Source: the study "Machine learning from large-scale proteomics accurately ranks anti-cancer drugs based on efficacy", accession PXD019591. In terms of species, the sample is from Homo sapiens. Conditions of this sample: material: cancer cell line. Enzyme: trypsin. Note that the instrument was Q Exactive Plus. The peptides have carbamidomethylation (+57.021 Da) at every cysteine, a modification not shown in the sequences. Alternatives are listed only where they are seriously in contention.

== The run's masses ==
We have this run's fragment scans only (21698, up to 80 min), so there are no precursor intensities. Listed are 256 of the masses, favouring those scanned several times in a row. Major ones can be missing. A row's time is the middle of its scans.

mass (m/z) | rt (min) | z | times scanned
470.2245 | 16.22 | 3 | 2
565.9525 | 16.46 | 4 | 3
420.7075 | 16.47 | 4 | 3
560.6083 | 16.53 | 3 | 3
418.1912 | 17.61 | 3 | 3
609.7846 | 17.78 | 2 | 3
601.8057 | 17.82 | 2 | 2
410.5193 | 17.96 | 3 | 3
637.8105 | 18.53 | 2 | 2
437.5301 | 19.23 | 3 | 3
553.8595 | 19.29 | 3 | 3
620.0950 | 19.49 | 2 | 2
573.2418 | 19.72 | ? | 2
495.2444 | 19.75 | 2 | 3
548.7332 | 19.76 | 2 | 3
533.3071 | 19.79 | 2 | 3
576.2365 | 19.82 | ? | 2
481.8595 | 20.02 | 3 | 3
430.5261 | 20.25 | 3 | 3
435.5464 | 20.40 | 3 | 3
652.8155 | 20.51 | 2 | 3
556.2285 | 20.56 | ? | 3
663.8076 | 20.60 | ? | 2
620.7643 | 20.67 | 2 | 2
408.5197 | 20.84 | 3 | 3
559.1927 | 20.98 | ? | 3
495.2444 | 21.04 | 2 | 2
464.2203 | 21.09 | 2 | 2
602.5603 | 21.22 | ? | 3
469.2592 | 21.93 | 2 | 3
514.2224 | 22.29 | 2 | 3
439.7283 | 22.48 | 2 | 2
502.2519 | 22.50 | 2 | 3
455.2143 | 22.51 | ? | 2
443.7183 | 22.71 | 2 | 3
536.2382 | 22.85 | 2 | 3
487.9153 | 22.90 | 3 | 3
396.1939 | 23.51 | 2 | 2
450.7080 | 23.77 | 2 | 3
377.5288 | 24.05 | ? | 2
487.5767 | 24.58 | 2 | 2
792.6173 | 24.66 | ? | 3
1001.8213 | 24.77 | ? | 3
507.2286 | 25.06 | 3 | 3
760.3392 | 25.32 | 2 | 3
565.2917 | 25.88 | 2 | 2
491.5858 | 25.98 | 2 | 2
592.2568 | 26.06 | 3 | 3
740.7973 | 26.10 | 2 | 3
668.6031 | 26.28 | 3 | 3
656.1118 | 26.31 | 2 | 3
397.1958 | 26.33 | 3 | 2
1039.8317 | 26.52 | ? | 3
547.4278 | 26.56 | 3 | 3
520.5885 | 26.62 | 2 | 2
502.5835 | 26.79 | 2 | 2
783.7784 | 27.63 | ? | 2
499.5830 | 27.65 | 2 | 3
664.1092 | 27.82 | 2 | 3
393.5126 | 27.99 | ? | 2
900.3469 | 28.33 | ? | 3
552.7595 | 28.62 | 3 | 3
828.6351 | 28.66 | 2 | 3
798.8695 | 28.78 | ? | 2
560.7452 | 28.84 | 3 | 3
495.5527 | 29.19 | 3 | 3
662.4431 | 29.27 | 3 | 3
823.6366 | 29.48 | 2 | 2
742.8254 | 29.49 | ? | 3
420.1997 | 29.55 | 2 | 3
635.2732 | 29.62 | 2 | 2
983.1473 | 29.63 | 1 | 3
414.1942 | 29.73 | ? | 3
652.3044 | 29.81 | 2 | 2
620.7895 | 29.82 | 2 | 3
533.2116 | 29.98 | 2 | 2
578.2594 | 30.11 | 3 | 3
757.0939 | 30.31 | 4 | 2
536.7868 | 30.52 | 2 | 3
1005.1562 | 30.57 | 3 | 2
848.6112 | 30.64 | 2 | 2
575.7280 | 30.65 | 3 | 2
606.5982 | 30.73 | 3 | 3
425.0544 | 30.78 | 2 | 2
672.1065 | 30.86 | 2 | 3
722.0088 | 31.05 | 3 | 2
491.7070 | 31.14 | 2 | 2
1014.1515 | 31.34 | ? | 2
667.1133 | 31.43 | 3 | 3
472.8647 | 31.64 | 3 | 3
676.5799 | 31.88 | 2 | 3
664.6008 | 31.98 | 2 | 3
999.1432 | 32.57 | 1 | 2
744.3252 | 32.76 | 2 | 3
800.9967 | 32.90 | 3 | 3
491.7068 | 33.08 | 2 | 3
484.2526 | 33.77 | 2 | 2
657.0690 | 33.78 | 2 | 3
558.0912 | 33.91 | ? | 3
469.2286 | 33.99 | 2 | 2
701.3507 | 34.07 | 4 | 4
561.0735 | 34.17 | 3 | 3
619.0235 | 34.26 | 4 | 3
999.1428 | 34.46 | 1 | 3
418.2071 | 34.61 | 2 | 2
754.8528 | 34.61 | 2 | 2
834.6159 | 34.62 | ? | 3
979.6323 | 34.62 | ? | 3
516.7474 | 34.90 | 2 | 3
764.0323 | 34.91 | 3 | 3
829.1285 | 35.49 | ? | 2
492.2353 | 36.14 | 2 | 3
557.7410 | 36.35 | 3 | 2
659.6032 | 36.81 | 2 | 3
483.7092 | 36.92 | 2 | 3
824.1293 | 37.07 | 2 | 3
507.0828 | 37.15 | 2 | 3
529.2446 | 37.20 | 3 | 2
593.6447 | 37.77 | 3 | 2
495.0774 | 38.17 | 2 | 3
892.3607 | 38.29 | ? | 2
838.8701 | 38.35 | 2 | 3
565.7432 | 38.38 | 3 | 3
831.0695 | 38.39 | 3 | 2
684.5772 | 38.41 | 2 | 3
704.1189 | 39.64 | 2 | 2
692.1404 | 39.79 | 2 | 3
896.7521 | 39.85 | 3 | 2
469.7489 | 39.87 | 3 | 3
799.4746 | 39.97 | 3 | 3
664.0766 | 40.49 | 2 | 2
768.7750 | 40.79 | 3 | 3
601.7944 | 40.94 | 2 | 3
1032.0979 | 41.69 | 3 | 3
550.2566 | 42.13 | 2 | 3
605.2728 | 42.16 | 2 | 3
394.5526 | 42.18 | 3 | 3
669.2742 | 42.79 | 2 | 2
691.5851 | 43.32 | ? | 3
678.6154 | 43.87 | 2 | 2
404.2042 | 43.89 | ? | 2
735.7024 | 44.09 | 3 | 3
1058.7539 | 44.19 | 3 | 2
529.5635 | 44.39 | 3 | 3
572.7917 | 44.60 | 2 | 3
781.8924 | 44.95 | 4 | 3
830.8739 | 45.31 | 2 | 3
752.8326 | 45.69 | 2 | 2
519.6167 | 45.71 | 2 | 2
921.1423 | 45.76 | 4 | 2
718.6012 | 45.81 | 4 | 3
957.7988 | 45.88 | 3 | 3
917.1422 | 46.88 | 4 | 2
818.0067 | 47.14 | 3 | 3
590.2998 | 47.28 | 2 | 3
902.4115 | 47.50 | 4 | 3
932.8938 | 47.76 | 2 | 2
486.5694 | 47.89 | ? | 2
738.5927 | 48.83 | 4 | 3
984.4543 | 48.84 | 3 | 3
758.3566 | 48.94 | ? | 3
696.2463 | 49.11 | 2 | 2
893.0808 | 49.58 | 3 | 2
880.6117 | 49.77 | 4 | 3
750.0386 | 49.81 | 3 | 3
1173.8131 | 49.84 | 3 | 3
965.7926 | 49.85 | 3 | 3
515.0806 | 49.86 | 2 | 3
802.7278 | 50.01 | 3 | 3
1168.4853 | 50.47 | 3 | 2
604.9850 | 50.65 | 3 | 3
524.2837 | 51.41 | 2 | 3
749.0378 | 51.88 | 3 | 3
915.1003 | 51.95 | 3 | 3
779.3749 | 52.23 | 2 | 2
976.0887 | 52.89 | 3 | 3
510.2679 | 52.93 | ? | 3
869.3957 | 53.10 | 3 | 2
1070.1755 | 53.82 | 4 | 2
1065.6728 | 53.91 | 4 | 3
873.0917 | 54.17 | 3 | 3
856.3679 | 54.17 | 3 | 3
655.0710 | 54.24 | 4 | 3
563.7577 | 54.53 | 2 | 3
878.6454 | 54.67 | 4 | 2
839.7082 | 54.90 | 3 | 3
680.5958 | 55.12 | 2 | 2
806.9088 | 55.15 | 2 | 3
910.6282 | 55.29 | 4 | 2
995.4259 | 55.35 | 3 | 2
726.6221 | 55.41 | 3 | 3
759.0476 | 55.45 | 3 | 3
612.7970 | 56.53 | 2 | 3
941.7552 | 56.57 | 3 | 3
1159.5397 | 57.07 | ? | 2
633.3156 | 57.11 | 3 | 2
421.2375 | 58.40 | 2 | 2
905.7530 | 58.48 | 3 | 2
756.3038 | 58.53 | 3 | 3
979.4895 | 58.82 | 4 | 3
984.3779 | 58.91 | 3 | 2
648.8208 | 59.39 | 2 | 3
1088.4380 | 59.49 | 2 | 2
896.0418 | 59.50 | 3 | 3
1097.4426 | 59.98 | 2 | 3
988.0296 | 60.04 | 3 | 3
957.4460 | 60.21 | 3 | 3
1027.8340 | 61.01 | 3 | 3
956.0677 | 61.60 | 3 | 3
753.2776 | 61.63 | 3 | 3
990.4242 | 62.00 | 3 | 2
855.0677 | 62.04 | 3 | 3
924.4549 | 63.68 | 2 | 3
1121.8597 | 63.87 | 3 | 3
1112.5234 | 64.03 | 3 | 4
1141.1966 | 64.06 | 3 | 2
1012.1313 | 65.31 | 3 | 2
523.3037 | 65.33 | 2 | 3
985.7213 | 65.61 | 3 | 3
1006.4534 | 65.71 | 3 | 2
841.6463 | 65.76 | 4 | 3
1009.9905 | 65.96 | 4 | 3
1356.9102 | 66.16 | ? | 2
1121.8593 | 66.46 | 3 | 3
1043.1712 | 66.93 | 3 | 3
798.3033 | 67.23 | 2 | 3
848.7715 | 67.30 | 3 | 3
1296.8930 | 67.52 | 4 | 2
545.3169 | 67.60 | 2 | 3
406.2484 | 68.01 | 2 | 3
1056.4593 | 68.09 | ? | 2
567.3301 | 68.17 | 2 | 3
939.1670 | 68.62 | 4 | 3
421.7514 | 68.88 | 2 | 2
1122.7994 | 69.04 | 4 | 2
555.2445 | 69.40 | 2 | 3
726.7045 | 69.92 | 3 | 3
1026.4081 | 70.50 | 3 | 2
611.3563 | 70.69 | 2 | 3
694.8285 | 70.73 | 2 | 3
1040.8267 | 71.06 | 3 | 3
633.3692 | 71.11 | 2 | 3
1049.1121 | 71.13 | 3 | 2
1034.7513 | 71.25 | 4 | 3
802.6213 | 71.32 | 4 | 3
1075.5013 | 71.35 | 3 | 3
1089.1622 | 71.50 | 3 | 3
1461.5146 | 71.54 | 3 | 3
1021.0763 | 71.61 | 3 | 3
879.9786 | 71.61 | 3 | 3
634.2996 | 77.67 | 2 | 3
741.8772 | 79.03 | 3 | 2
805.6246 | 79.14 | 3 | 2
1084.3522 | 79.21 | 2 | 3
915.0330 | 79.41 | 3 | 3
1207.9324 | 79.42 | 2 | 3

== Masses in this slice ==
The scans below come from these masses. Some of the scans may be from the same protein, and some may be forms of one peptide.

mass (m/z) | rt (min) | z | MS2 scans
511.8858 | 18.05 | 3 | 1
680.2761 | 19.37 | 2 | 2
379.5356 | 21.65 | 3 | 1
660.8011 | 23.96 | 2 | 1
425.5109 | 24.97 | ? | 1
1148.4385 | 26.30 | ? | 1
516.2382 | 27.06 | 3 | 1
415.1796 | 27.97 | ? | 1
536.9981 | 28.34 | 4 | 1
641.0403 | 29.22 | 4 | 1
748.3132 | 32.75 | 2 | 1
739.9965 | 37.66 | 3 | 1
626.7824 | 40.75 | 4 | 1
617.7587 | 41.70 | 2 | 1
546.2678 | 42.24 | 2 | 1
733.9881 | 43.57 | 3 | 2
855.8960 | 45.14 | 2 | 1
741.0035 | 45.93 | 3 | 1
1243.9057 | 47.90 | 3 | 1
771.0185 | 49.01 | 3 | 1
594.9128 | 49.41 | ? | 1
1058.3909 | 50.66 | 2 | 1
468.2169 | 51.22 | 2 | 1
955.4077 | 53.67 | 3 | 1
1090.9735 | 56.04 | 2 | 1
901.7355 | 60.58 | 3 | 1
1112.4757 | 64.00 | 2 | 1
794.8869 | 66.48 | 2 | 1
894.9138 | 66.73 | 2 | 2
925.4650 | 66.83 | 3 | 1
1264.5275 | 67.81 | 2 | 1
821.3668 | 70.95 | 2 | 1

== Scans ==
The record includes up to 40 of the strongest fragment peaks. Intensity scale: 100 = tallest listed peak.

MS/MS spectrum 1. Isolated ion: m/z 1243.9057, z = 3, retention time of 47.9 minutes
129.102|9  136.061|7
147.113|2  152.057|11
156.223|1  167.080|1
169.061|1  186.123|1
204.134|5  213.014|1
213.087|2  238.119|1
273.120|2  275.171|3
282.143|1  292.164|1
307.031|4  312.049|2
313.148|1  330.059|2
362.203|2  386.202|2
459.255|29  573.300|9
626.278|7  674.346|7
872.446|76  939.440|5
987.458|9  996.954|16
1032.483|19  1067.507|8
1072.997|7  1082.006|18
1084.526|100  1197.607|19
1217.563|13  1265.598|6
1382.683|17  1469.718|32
Peak annotations: 147.113 = y1 +K, 204.134 = y2 +G, 275.171 = y3 +A, 362.203 = y4 +S, 459.255 = y5 +P, 573.300 = y6 +N, 674.346 = y7 +T, 872.446 = y9 +PT, 1084.526 = y11 +PD, 1197.607 = y12 +L, 1382.683 = y14 +GQ, 1469.718 = y15 +S, 292.164 = b2 +KY, 129.102 = y1-18, 186.123 = y2-18, 1067.507 = y11-17, 939.440 = b17-98^2+, 996.954 = b18-98^2+, 1032.483 = b19-98^2+, 1082.006 = b20-98^2+, 213.087 = int(PD), 273.120 = int(SGQ), 313.148 = int(TNP), 386.202 = int(SGQL), 626.278 = int(PDPTTN)
Likeliest peptide: KYTLENKEEGSLS(ph)DTEADAVSGQLPDPTTNPSAGK
Confidence in the match: 30%
Other possibilities: KYTLENKEEGS(ph)LSDTEADAVSGQLPDPTTNPSAGK, probability 30%; KYT(ph)LENKEEGSLSDTEADAVSGQLPDPTTNPSAGK, probability 25%; KYTLENKEEGSLSDT(ph)EADAVSGQLPDPTTNPSAGK, probability 15%
These differ only in where the modification sits.

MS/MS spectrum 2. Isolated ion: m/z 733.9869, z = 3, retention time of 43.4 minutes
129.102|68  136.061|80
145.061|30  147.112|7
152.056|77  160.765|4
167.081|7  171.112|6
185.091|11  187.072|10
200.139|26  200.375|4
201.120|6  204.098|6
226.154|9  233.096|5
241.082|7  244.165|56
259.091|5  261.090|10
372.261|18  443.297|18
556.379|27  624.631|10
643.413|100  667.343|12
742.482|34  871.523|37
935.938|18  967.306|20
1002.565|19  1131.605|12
Peak annotations: 147.112 = y1 +K, 244.165 = y2 +P, 372.261 = y3 +K, 443.297 = y4 +A, 556.379 = y5 +L, 643.413 = y6 +S, 742.482 = y7 +V, 871.523 = y8 +E, 1002.565 = y9 +M, 1131.605 = y10 +E, 145.061 = b2 +SG, 129.102 = y1-18, 226.154 = y2-18, 935.938 = y18-98^2+, 204.098 = a3, 167.081 = int(SP-18), 185.091 = int(SP), 200.139 = int(AK), 233.096 = int(EM-28), 241.082 = int(EE-18), 259.091 = int(EE), 261.090 = int(EM)
Likeliest peptide: SGSPS(ph)DNSGAEEMEVSLAKPK
Confidence in the match: 40%
Other possibilities: SGSPSDNS(ph)GAEEMEVSLAKPK, probability 35%; SGS(ph)PSDNSGAEEMEVSLAKPK, probability 20%
These differ only in where the modification sits.

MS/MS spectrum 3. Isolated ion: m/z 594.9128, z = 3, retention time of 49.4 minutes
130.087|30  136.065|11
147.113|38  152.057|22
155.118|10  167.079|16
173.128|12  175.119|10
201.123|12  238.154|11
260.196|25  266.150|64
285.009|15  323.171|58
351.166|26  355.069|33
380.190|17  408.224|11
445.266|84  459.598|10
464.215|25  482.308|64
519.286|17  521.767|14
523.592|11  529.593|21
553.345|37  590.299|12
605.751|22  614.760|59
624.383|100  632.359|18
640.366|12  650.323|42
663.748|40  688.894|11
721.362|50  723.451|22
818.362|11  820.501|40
Peak annotations: 147.113 = y1 +K, 260.196 = y2 +L, 632.359 = y6, 130.087 = y1-17, 521.767 = y10-98^2+, 590.299 = y11-98^2+, 663.748 = b12-98^2+
Likeliest peptide: (pyro)-QNS(ph)LHGS(ph)FHSADVLK
Confidence in the match: 90%

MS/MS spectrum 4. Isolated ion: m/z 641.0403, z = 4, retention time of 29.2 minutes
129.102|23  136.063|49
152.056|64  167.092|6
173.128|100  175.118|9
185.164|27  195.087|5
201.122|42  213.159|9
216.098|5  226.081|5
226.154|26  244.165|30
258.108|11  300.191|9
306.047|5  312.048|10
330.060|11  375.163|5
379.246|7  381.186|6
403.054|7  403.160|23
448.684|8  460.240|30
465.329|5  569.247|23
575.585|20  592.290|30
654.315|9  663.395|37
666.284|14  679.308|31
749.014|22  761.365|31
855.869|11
Peak annotations: 460.240 = y4, 654.315 = y6 +GH, 679.308 = y13^2+, 201.122 = b2 +SL, 300.191 = b3 +V, 129.102 = y1-18, 173.128 = a2, 258.108 = int(GEA)
Likeliest peptide: SLVLGHQSQSS(ph)PPHGEADGHPSEK
Confidence in the match: 40%
Other possibilities: SLVLGHQSQS(ph)SPPHGEADGHPSEK, probability 10%; SLVLGHQS(ph)QSSPPHGEADGHPSEK, probability 10%; something else, probability 40%
These differ only in where the modification sits.

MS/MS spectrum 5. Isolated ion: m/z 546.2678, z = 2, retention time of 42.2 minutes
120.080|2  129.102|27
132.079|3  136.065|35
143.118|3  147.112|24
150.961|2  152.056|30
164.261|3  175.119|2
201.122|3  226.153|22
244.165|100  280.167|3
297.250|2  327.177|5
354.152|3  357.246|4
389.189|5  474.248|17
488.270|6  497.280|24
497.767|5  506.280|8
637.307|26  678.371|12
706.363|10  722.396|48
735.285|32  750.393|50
Peak annotations: 147.112 = y1 +K, 244.165 = y2 +P, 357.246 = y3 +L, 735.285 = b5, 129.102 = y1-18, 226.153 = y2-18, 327.177 = b3-98, 474.248 = b4-98, 637.307 = b5-98, 750.393 = b6-98, 497.280 = parent-98^2+, 120.080 = imm. F
Likeliest peptide: RTS(ph)FYLPK
Confidence in the match: 65%
Other possibilities: RT(ph)SFYLPK, probability 30%
These differ only in where the modification sits.

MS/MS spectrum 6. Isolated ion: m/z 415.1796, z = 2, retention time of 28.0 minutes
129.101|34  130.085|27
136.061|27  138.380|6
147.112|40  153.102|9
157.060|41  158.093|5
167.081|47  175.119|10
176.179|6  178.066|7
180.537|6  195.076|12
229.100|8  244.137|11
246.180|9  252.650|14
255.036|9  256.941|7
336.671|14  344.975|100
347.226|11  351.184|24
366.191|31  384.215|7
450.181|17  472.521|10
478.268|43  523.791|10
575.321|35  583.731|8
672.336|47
Peak annotations: 147.112 = y1 +K, 246.180 = y2 +V, 347.226 = y3 +T, 478.268 = y4 +M, 575.321 = y5 +P, 255.036 = b2 +SS(ph), 129.101 = y1-18, 130.085 = y1-17, 157.060 = b2-98, 366.191 = parent-98^2+
Likeliest peptide: SS(ph)PMTVK
Confidence in the match: 60%
Other possibilities: S(ph)SPMTVK, probability 40%
These differ only in where the modification sits.

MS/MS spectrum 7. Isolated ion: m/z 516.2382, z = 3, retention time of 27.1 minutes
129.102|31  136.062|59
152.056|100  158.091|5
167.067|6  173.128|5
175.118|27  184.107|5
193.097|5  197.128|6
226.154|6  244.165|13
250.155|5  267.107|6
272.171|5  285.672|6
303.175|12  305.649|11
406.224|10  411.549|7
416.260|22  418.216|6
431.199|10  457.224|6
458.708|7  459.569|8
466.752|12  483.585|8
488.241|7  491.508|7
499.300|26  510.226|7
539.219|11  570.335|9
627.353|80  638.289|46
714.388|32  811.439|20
Peak annotations: 175.118 = y1 +R, 303.175 = y2 +Q, 416.260 = y3 +L, 510.226 = b5, 638.289 = b6 +Q, 158.091 = y1-17, 499.300 = y4-98, 250.155 = y4-98^2+, 570.335 = y5-98, 285.672 = y5-98^2+, 627.353 = y6-98, 714.388 = y7-98, 811.439 = y8-98, 406.224 = y8-98^2+, 431.199 = b9-18^2+, 129.102 = a2, 483.585 = parent-98^3+, 267.107 = int(HE)
Likeliest peptide: VGSHEQPSGAT(ph)LQR
Confidence in the match: 99%

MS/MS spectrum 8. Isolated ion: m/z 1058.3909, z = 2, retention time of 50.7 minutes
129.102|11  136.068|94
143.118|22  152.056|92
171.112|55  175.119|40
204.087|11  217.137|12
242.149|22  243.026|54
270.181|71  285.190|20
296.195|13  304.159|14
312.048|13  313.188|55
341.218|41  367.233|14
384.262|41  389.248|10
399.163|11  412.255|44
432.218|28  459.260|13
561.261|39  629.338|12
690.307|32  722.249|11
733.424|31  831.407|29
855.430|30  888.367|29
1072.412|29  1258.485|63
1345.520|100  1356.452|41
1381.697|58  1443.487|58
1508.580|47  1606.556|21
Peak annotations: 175.119 = y1 +R, 304.159 = y2 +E, 432.218 = y3 +Q, 561.261 = y4 +E, 690.307 = y5 +E, 171.112 = b2 +GL, 270.181 = b3 +V, 341.218 = b4 +A, 412.255 = b5 +A, 888.367 = y7-98, 1356.452 = y11-98, 1443.487 = y12-98, 722.249 = y12-98^2+, 1606.556 = y13-98, 143.118 = a2, 384.262 = a5, 242.149 = int(VAA)
Likeliest peptide: GLVAAYSGES(ph)DS(ph)EEEQER
Confidence in the match: 95%

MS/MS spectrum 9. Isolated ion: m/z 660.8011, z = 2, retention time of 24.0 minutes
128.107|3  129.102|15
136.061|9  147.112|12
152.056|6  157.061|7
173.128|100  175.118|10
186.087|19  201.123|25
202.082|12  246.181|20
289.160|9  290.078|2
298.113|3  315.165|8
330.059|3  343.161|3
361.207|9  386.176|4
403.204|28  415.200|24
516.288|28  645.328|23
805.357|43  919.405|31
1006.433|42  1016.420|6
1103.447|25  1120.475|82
Peak annotations: 175.118 = y1 +R, 289.160 = y2 +N, 403.204 = y3 +N, 516.288 = y4 +I, 645.328 = y5 +E, 805.357 = y6 +C, 919.405 = y7 +N, 1006.433 = y8 +S, 1120.475 = y9 +N, 201.123 = b2 +TV, 315.165 = b3 +N, 386.176 = y3-17, 1103.447 = y9-17, 173.128 = a2, 202.082 = int(NS), 290.078 = int(CE)
Likeliest peptide: TVNSNCEINNR
Confidence in the match: 99%

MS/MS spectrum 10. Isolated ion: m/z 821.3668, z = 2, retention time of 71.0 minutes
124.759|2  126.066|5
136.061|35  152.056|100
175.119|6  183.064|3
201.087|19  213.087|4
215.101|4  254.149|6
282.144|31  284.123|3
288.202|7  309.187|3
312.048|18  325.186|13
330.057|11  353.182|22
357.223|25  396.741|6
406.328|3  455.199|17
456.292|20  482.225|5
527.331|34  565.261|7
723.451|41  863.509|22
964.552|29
Peak annotations: 175.119 = y1 +R, 288.202 = y2 +L, 455.199 = y3 +S(ph), 282.144 = b3 +(pyro)-QGL, 353.182 = b4 +A, 482.225 = b5 +E, 357.223 = y3-98, 456.292 = y4-98, 527.331 = y5-98, 723.451 = y7-98, 565.261 = b6-18, 254.149 = a3, 325.186 = a4, 201.087 = int(AE)
Likeliest peptide: (pyro)-QGLAETAS(ph)PVAVS(ph)LR
Confidence in the match: 65%
Other possibilities: (pyro)-QGLAET(ph)ASPVAVS(ph)LR, probability 35%
These differ only in where the modification sits.

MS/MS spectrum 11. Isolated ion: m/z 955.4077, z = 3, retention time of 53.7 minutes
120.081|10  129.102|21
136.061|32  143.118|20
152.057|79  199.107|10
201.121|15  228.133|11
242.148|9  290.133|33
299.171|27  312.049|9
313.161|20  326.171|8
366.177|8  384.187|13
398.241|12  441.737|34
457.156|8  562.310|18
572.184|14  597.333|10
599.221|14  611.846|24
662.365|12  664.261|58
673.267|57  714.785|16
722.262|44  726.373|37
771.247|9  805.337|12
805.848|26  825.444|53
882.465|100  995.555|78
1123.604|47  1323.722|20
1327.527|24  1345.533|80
Peak annotations: 771.247 = y12^2+, 597.333 = b6, 299.171 = b6^2+, 726.373 = b7 +E, 825.444 = b8 +V, 882.465 = b9 +G, 441.737 = b9^2+, 995.555 = b10 +I, 1123.604 = b11 +Q, 562.310 = b11^2+, 611.846 = b12^2+ +V, 1323.722 = b13 +T, 662.365 = b13^2+, 1345.533 = b24^2+, 599.221 = y5-98, 722.262 = y12-98^2+, 384.187 = b4-17, 199.107 = int(TP), 201.121 = int(VT), 228.133 = int(QV), 242.148 = int(IQ), 326.171 = int(PVE), 398.241 = int(VGIQ), 457.156 = int(PEDD), 572.184 = int(PEDDD)
Likeliest peptide: KASNPVEVGIQVTPEDDDCLS(ph)TSS(ph)R
Confidence in the match: 25%
Other possibilities: KASNPVEVGIQVTPEDDDCLS(ph)TS(ph)SR, probability 20%; KASNPVEVGIQVTPEDDDCLS(ph)T(ph)SSR, probability 15%; KASNPVEVGIQVTPEDDDCLSTS(ph)S(ph)R, probability 10%; something else, probability 30%
These differ only in where the modification sits.

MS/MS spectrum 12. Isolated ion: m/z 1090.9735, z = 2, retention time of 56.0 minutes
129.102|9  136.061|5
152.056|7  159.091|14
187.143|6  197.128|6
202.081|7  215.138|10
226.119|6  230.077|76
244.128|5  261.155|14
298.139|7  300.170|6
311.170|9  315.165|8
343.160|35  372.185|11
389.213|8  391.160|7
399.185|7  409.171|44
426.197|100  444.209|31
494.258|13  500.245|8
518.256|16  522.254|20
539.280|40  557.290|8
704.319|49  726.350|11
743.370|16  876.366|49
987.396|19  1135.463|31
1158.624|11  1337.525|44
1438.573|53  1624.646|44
Peak annotations: 261.155 = y2 +NK, 389.213 = y3 +Q, 518.256 = y4 +E, 704.319 = y6 +GE, 876.366 = y8 +GD, 1135.463 = y10 +MQ, 1337.525 = y12 +SD, 1438.573 = y13 +T, 1624.646 = y14 +W, 230.077 = b2 +DN, 343.160 = b3 +L, 444.209 = b4 +T, 557.290 = b5 +L, 743.370 = b6 +W, 129.102 = y1-18, 244.128 = y2-17, 372.185 = y3-17, 500.245 = y4-18, 987.396 = y9-17, 426.197 = b4-18, 539.280 = b5-18, 726.350 = b6-17, 202.081 = a2, 315.165 = a3, 187.143 = int(LT-28), 197.128 = int(LT-18), 215.138 = int(LT), 300.170 = int(LW), 159.091 = imm. W
Likeliest peptide: DNLTLWTSDMQGDGEEQNK
Confidence in the match: 99%

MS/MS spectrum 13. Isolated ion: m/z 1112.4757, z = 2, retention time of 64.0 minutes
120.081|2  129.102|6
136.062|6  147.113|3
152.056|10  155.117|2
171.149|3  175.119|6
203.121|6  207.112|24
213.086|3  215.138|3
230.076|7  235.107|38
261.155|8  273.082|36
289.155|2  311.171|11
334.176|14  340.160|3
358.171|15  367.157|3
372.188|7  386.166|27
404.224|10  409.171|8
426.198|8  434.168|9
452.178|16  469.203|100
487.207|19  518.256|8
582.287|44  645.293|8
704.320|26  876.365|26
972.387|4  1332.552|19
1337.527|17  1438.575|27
Compared with scan 12, the neutral mass is about 43.00 Da heavier. The peaks in common include scan 12's y2, y4, y6, y8, y12 and y13. Moved by the same mass: that scan's b2 to 273.082, b3 to 386.166.
Peak annotations: 147.113 = y1 +K, 261.155 = y2 +N, 518.256 = y4 +EQ, 704.320 = y6 +GE, 876.365 = y8 +GD, 1337.527 = y12, 1438.575 = y13 +T, 273.082 = b2 +(carb)-DN, 386.166 = b3 +L, 129.102 = y1-18, 372.188 = y3-17, 469.203 = b4-18, 582.287 = b5-18, 358.171 = a3, 215.138 = int(LT), 230.076 = int(GDG)
Likeliest peptide: (carb)-DNLTLWTSDMQGDGEEQNK
Confidence in the match: 85%
Other possibilities: something else, probability 15%

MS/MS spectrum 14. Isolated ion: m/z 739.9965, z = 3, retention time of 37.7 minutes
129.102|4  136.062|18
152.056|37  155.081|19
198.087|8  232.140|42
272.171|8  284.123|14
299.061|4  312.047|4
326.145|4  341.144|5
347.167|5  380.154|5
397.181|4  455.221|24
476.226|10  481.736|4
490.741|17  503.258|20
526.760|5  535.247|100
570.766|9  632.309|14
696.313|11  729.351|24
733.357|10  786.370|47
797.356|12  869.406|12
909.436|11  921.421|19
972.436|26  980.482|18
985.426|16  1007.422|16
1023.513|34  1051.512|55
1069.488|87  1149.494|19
Peak annotations: 232.140 = y2 +GR, 347.167 = y3 +D, 503.258 = y5 +GV, 729.351 = y7 +PE, 786.370 = y8 +G, 972.436 = y10 +GE, 1069.488 = y11 +P, 535.247 = y11^2+, 570.766 = y12^2+ +A, 1007.422 = b9, 1149.494 = b11 +AA, 909.436 = b9-98, 455.221 = b9-98^2+, 980.482 = b10-98, 490.741 = b10-98^2+, 1051.512 = b11-98, 155.081 = int(PG), 284.123 = int(PGE), 341.144 = int(PGEG)
Likeliest peptide: SLPREES(ph)AGAAPGEGPEGVDGR
Confidence in the match: 45%
Other possibilities: S(ph)LPREESAGAAPGEGPEGVDGR, probability 45%
These differ only in where the modification sits.

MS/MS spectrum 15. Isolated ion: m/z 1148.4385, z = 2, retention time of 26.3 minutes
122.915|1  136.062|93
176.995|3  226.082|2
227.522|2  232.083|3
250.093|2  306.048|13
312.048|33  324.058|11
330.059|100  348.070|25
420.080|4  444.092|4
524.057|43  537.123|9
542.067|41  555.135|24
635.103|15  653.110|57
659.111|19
Peak annotations: 444.092 = b3 +M(ox)S(ph)E
Likeliest peptide: M(ox)S(ph)EPAGDVRQNPCGS(ph)KACR
Confidence in the match: 25%
Other possibilities: something else, probability 75%

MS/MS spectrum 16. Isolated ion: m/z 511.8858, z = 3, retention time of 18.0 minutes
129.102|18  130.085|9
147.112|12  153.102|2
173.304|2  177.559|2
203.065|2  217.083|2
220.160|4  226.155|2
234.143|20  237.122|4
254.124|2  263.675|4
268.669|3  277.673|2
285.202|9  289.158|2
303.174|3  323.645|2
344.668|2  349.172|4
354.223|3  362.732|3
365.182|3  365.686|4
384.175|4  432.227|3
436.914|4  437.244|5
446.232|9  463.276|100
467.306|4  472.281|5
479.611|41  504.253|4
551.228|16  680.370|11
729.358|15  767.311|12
Peak annotations: 147.112 = y1 +K, 234.143 = y2 +S, 349.172 = y3 +D, 551.228 = y5 +SD, 285.202 = b2 +RK, 384.175 = b6^2+, 129.102 = y1-18, 130.085 = y1-17, 354.223 = b3-98, 467.306 = b4-98, 277.673 = b5-98^2+
Likeliest peptide: RKS(ph)LSDSESDDSK
Confidence in the match: 80%
Other possibilities: RKSLS(ph)DSESDDSK, probability 15%
These differ only in where the modification sits.

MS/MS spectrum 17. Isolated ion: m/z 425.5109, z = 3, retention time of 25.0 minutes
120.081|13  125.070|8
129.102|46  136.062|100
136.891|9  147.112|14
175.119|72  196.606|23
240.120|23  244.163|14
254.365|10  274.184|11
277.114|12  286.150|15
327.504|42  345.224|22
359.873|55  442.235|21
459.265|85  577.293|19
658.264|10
Peak annotations: 175.119 = y1 +R, 274.184 = y2 +V, 345.224 = y3 +A, 459.265 = y4 +N, 286.150 = b2 +ER, 442.235 = y4-17
Likeliest peptide: ERS(ph)M(ox)SENAVR
Confidence in the match: 50%
Other possibilities: ERSM(ox)S(ph)ENAVR, probability 45%
These differ only in where the modification sits.

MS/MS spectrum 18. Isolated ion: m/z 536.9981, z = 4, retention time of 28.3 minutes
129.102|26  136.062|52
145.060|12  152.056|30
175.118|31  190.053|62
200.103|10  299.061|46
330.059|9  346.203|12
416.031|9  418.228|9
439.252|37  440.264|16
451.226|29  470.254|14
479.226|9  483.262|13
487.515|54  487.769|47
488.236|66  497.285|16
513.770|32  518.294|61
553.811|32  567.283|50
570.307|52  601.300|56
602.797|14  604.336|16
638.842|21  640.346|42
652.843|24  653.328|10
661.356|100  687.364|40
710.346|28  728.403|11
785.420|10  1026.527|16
Peak annotations: 418.228 = y4, 728.403 = y7 +PGR, 785.420 = y8 +G, 470.254 = y10^2+ +GP, 1026.527 = y11 +S, 513.770 = y11^2+, 570.307 = y12^2+ +I, 638.842 = y13^2+ +H, 687.364 = y14^2+ +P, 145.060 = b2 +SG, 129.102 = y1-18
Likeliest peptide: SGTGS(ph)GGSTPHISGPGPGRPSSK
Confidence in the match: 30%
Other possibilities: S(ph)GTGSGGSTPHISGPGPGRPSSK, probability 15%; SGT(ph)GSGGSTPHISGPGPGRPSSK, probability 15%; SGTGSGGS(ph)TPHISGPGPGRPSSK, probability 10%; something else, probability 30%
These differ only in where the modification sits.

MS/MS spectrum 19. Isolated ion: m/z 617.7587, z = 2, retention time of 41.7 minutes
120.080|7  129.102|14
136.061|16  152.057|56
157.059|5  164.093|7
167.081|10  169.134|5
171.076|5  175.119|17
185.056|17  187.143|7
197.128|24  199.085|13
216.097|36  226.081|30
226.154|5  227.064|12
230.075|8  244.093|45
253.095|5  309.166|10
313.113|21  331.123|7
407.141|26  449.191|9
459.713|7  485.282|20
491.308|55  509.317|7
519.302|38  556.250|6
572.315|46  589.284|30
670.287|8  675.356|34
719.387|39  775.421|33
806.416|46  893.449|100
Peak annotations: 175.119 = y1 +R, 670.287 = y6, 244.093 = b2 +NE, 331.123 = b3 +S, 485.282 = y5-98, 572.315 = y6-98, 719.387 = y7-98, 806.416 = y8-98, 893.449 = y9-98, 226.081 = b2-18, 227.064 = b2-17, 313.113 = b3-18, 216.097 = a2, 120.080 = imm. F
Likeliest peptide: NESSFSAS(ph)LGR
Confidence in the match: 85%
Other possibilities: NESSFS(ph)ASLGR, probability 10%
These differ only in where the modification sits.

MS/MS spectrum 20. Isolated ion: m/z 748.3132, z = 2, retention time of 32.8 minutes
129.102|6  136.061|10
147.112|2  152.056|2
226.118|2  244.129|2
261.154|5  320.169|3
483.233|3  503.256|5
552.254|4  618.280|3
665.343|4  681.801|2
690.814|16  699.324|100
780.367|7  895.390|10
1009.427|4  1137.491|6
Peak annotations: 147.112 = y1 +K, 261.154 = y2 +N, 503.256 = y4 +NQ, 618.280 = y5 +D, 320.169 = b2 +RY, 483.233 = b3 +Y, 129.102 = y1-18, 244.129 = y2-17, 552.254 = b4-98, 665.343 = b5-98, 780.367 = b6-98, 895.390 = b7-98, 1009.427 = b8-98, 1137.491 = b9-98, 699.324 = parent-98^2+
Likeliest peptide: RYYS(ph)IDDNQNK
Confidence in the match: 99%

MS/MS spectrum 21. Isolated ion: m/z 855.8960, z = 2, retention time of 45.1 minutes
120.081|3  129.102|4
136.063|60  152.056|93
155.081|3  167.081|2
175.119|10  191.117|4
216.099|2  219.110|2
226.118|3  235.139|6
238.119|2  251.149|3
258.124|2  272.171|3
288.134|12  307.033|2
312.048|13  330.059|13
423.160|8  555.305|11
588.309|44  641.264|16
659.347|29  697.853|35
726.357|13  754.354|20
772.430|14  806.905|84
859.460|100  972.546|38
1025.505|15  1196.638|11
Peak annotations: 175.119 = y1 +R, 588.309 = y5, 659.347 = y6 +A, 772.430 = y7 +L, 859.460 = y8 +S, 972.546 = y9 +I, 555.305 = y10^2+ +H, 1196.638 = y11 +S, 219.110 = b2 +AF, 697.853 = y13-98^2+, 288.134 = b3-98, 641.264 = b6-98, 754.354 = b7-98, 1025.505 = b10-98, 191.117 = a2, 806.905 = parent-98^2+, 216.099 = int(QS), 226.118 = int(PQ), 251.149 = int(HI), 120.081 = imm. F
Likeliest peptide: AFS(ph)ESHISLAPQSTR
Confidence in the match: 95%

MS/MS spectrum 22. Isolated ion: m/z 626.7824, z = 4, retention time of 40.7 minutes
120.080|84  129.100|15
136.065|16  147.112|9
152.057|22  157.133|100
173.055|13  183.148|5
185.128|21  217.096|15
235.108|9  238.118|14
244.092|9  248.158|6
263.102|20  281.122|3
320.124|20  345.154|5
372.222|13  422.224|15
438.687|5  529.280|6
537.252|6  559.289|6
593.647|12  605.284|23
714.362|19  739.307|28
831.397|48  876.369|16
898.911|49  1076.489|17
Peak annotations: 147.112 = y1 +K, 248.158 = y2 +T, 422.224 = y4 +SS, 537.252 = y5 +D, 739.307 = y7 +SD, 876.369 = y8 +H, 438.687 = y8^2+, 1076.489 = y10 +SL, 831.397 = y15^2+, 185.128 = b2 +AI, 157.133 = a2, 173.055 = int(DG), 235.108 = int(FD-28), 244.092 = int(DGA), 263.102 = int(FD), 320.124 = int(FDG), 120.080 = imm. F
Likeliest peptide: AIFDGAST(ph)PTHHLSLHSDDSSTK
Confidence in the match: 55%
Other possibilities: AIFDGAS(ph)TPTHHLSLHSDDSSTK, probability 35%
These differ only in where the modification sits.

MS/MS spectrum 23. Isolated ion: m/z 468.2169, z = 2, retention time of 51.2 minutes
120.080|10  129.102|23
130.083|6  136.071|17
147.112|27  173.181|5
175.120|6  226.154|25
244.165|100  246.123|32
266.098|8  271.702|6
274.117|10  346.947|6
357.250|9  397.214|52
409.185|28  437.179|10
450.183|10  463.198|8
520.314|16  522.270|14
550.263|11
Peak annotations: 147.112 = y1 +K, 244.165 = y2 +P, 357.250 = y3 +L, 520.314 = y4 +Y, 129.102 = y1-18, 226.154 = y2-18, 409.185 = y6-17^2+, 120.080 = imm. F
Likeliest peptide: TS(ph)FYLPK
Confidence in the match: 65%
Other possibilities: T(ph)SFYLPK, probability 35%
These differ only in where the modification sits.

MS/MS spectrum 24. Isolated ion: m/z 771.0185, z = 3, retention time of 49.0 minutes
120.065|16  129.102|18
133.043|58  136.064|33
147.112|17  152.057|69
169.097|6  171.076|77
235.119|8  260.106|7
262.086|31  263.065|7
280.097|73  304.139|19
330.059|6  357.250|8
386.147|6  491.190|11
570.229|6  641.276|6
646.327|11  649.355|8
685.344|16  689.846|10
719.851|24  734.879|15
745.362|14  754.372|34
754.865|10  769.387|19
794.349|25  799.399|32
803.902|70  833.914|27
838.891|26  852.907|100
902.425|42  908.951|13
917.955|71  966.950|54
Peak annotations: 120.065 = y1 +T, 280.097 = y2 +C, 169.097 = b2 +AP, 902.425 = b16^2+, 966.950 = b17^2+ +E, 262.086 = y2-18, 646.327 = b12-98^2+, 689.846 = b13-98^2+, 754.372 = b14-98^2+, 794.349 = b14-18^2+, 803.902 = b15-98^2+, 917.955 = b17-98^2+, 235.119 = int(PH), 260.106 = int(VC), 133.043 = imm. C(cam)
Likeliest peptide: APS(ph)PHVVQENLHSEVVEVCT
Confidence in the match: 75%
Other possibilities: APSPHVVQENLHS(ph)EVVEVCT, probability 15%
These differ only in where the modification sits.

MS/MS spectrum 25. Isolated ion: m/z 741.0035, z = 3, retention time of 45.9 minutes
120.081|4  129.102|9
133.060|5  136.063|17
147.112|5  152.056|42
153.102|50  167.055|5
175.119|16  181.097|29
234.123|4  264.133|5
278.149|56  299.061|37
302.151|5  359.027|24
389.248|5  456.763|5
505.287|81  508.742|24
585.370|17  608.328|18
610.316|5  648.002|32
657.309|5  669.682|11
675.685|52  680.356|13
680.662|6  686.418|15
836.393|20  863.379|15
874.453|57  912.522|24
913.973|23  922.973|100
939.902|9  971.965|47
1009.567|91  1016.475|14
Peak annotations: 175.119 = y1 +R, 389.248 = y3 +LT, 585.370 = y5 +PV, 686.418 = y6 +T, 912.522 = y8 +PE, 456.763 = y8^2+, 1009.567 = y9 +P, 505.287 = y9^2+, 657.309 = y11^2+ +HS(ph), 971.965 = y18^2+, 680.662 = y19^3+ +P, 608.328 = y11-98^2+, 680.356 = y13-98^2+, 874.453 = y17-98^2+, 922.973 = y18-98^2+, 181.097 = b2-98, 278.149 = b3-98
Likeliest peptide: T(ph)PPSTTVGSHS(ph)PPETPVLTR
Confidence in the match: 95%

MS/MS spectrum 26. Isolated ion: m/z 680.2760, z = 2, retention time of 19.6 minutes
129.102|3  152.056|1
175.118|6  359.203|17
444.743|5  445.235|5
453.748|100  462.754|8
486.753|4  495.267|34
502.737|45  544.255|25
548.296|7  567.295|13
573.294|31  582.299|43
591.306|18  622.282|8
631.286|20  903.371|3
Peak annotations: none
Likeliest peptide: none found

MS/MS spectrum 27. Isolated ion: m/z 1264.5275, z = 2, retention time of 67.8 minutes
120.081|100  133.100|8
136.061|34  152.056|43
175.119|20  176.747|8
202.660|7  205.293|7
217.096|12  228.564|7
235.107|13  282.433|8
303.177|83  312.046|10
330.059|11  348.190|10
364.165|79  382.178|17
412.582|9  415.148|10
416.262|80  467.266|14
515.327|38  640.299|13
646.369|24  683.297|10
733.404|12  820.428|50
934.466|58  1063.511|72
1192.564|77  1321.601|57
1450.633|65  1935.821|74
Peak annotations: 175.119 = y1 +R, 303.177 = y3 +GA, 416.262 = y4 +L, 515.327 = y5 +V, 646.369 = y6 +M, 733.404 = y7 +S, 820.428 = y8 +S, 934.466 = y9 +N, 1063.511 = y10 +E, 1192.564 = y11 +E, 1321.601 = y12 +E, 1450.633 = y13 +E, 235.107 = b2 +FS, 382.178 = b3 +F, 1935.821 = y18-98, 217.096 = b2-18, 364.165 = b3-18, 348.190 = int(SFL), 120.081 = imm. F
Likeliest peptide: FSFLAS(ph)DTEEEEENSSMVLGAR
Confidence in the match: 80%
Other possibilities: FSFLASDT(ph)EEEEENSSMVLGAR, probability 20%
These differ only in where the modification sits.

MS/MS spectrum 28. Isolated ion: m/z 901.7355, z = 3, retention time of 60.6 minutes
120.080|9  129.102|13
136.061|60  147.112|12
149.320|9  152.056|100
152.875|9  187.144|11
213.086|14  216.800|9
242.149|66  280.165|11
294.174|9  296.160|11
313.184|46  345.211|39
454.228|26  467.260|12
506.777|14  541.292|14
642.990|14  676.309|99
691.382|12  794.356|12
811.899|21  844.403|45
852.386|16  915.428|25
Peak annotations: 147.112 = y1 +K, 345.211 = y3 +PT, 676.309 = y6 +GNC, 242.149 = b2 +IQ, 313.184 = b3 +A, 129.102 = y1-18, 844.403 = y8-98, 915.428 = y9-98, 296.160 = b3-17, 213.086 = int(PD), 454.228 = int(PDLQ)
Likeliest peptide: IQALQTACPDLQLS(ph)AAS(ph)VGNCPTK
Confidence in the match: 85%
Other possibilities: IQALQT(ph)ACPDLQLSAAS(ph)VGNCPTK, probability 5%
These differ only in where the modification sits.

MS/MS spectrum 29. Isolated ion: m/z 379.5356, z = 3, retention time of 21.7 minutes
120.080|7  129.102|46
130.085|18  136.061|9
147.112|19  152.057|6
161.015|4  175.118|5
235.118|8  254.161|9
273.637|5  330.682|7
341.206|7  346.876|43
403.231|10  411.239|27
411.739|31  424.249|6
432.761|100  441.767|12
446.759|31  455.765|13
Peak annotations: none
Likeliest peptide: not identified

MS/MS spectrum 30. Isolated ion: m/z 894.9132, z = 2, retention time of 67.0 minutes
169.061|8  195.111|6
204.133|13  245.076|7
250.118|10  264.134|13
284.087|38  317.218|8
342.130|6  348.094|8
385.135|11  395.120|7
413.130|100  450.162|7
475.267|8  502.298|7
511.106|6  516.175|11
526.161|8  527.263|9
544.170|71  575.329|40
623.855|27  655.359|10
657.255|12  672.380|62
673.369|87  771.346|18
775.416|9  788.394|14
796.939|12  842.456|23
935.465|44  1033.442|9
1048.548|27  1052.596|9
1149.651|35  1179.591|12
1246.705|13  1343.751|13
Peak annotations: 204.133 = y2 +GK, 317.218 = y3 +L, 842.456 = y8, 1052.596 = y10 +PI, 1149.651 = y11 +P, 575.329 = y11^2+, 1246.705 = y12 +P, 623.855 = y12^2+, 1343.751 = y13 +P, 672.380 = y13^2+, 348.094 = b3-98, 342.130 = int(PED), 502.298 = int(PPPPI)
Likeliest peptide: T(ph)PS(ph)PPPPIPEDIALGK
Confidence in the match: 90%

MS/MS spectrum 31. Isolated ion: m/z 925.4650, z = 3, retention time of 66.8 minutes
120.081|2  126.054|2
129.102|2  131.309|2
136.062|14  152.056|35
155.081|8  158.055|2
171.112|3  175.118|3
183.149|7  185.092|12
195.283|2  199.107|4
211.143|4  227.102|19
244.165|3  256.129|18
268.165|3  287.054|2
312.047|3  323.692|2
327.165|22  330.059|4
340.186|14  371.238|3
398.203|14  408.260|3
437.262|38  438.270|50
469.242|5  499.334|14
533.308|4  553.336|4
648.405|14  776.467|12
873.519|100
Peak annotations: none
Likeliest peptide: none found

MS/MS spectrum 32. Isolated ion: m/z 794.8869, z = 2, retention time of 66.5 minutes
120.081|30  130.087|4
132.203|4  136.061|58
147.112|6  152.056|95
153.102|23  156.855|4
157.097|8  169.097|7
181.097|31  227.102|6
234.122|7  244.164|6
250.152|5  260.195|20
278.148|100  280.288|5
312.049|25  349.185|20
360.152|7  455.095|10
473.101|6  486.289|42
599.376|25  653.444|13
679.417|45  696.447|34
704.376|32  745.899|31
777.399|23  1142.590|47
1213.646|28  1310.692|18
Peak annotations: 147.112 = y1 +K, 260.195 = y2 +L, 486.289 = y4 +PE, 599.376 = y5 +L, 1142.590 = y10, 1213.646 = y11 +A, 1310.692 = y12 +P, 704.376 = y13^2+ +P, 130.087 = y1-17, 181.097 = b2-98, 278.148 = b3-98, 349.185 = b4-98, 777.399 = b8-98, 745.899 = parent-98^2+, 169.097 = int(PA), 227.102 = int(PE), 360.152 = int(PFD), 120.081 = imm. F
Likeliest peptide: T(ph)PPAPSPFDLPELK
Confidence in the match: 99%

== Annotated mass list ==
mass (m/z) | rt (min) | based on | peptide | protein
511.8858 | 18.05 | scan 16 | RKS(ph)LSDSESDDSK (site uncertain) | CBX3
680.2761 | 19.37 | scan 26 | unknown | -
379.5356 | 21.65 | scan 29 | unknown | -
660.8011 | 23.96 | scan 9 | TVNSNCEINNR | PCM1
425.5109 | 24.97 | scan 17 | ERS(ph)M(ox)SENAVR (site uncertain) | MFF
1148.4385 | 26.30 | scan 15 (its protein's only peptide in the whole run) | M(ox)S(ph)EPAGDVRQNPCGS(ph)KACR (only a guess) | CDKN1A, if the peptide is right (rests on one peptide)
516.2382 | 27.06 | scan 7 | VGSHEQPSGAT(ph)LQR | MTSS2
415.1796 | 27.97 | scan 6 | SS(ph)PMTVK (site uncertain) | BCL11A
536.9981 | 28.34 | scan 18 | SGTGS(ph)GGSTPHISGPGPGRPSSK (only a guess) | BCL11A, if the peptide is right
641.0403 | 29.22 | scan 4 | SLVLGHQSQSS(ph)PPHGEADGHPSEK (only a guess) | SHROOM4, if the peptide is right
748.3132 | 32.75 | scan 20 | RYYS(ph)IDDNQNK | NCOA7
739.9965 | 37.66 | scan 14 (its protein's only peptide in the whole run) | SLPREES(ph)AGAAPGEGPEGVDGR (site uncertain) | PLCB2 (rests on one peptide)
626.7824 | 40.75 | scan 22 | AIFDGAST(ph)PTHHLSLHSDDSSTK (site uncertain) | CCM2
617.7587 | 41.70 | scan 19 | NESSFSAS(ph)LGR (site uncertain) | PRRC2B
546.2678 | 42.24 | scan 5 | RTS(ph)FYLPK (site uncertain) | RASSF1
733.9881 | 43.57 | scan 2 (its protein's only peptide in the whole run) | SGSPS(ph)DNSGAEEMEVSLAKPK (site uncertain) | AKT1 (rests on one peptide)
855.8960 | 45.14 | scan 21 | AFS(ph)ESHISLAPQSTR | SHROOM4
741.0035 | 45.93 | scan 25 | T(ph)PPSTTVGSHS(ph)PPETPVLTR | ZMYND8
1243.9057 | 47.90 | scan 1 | KYTLENKEEGSLS(ph)DTEADAVSGQLPDPTTNPSAGK (site uncertain) | LRRC47
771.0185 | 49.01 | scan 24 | APS(ph)PHVVQENLHSEVVEVCT (site uncertain) | MYCBP2
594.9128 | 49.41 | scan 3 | (pyro)-QNS(ph)LHGS(ph)FHSADVLK | BMP2K
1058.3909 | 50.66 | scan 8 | GLVAAYSGES(ph)DS(ph)EEEQER | RBM10
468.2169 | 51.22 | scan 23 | TS(ph)FYLPK (site uncertain) | RASSF1
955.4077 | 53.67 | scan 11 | KASNPVEVGIQVTPEDDDCLS(ph)TSS(ph)R (only a guess) | BCL11A, if the peptide is right
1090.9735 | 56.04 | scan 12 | DNLTLWTSDMQGDGEEQNK | YWHAE
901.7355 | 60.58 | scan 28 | IQALQTACPDLQLS(ph)AAS(ph)VGNCPTK (site uncertain) | PCM1
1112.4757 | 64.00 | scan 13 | (carb)-DNLTLWTSDMQGDGEEQNK | YWHAE
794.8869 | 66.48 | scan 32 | T(ph)PPAPSPFDLPELK | KIF4A
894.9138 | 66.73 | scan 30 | T(ph)PS(ph)PPPPIPEDIALGK | ZC3H13
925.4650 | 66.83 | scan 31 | unknown | -
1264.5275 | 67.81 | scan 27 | FSFLAS(ph)DTEEEEENSSMVLGAR (site uncertain) | SETD1A
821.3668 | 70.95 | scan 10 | (pyro)-QGLAETAS(ph)PVAVS(ph)LR (site uncertain) | PCM1

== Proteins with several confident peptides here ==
- Scans 5 and 23: 2 peptides of Ras association domain-containing protein 1 (RASSF1, Q9NS23). These scans cover residues 205-212 of its 344 residues.
- Scans 9, 10 and 28: 3 peptides of Pericentriolar material 1 protein (PCM1, Q15154). These scans cover residues 577-587, 763-786 and 854-868 of its 2024 residues.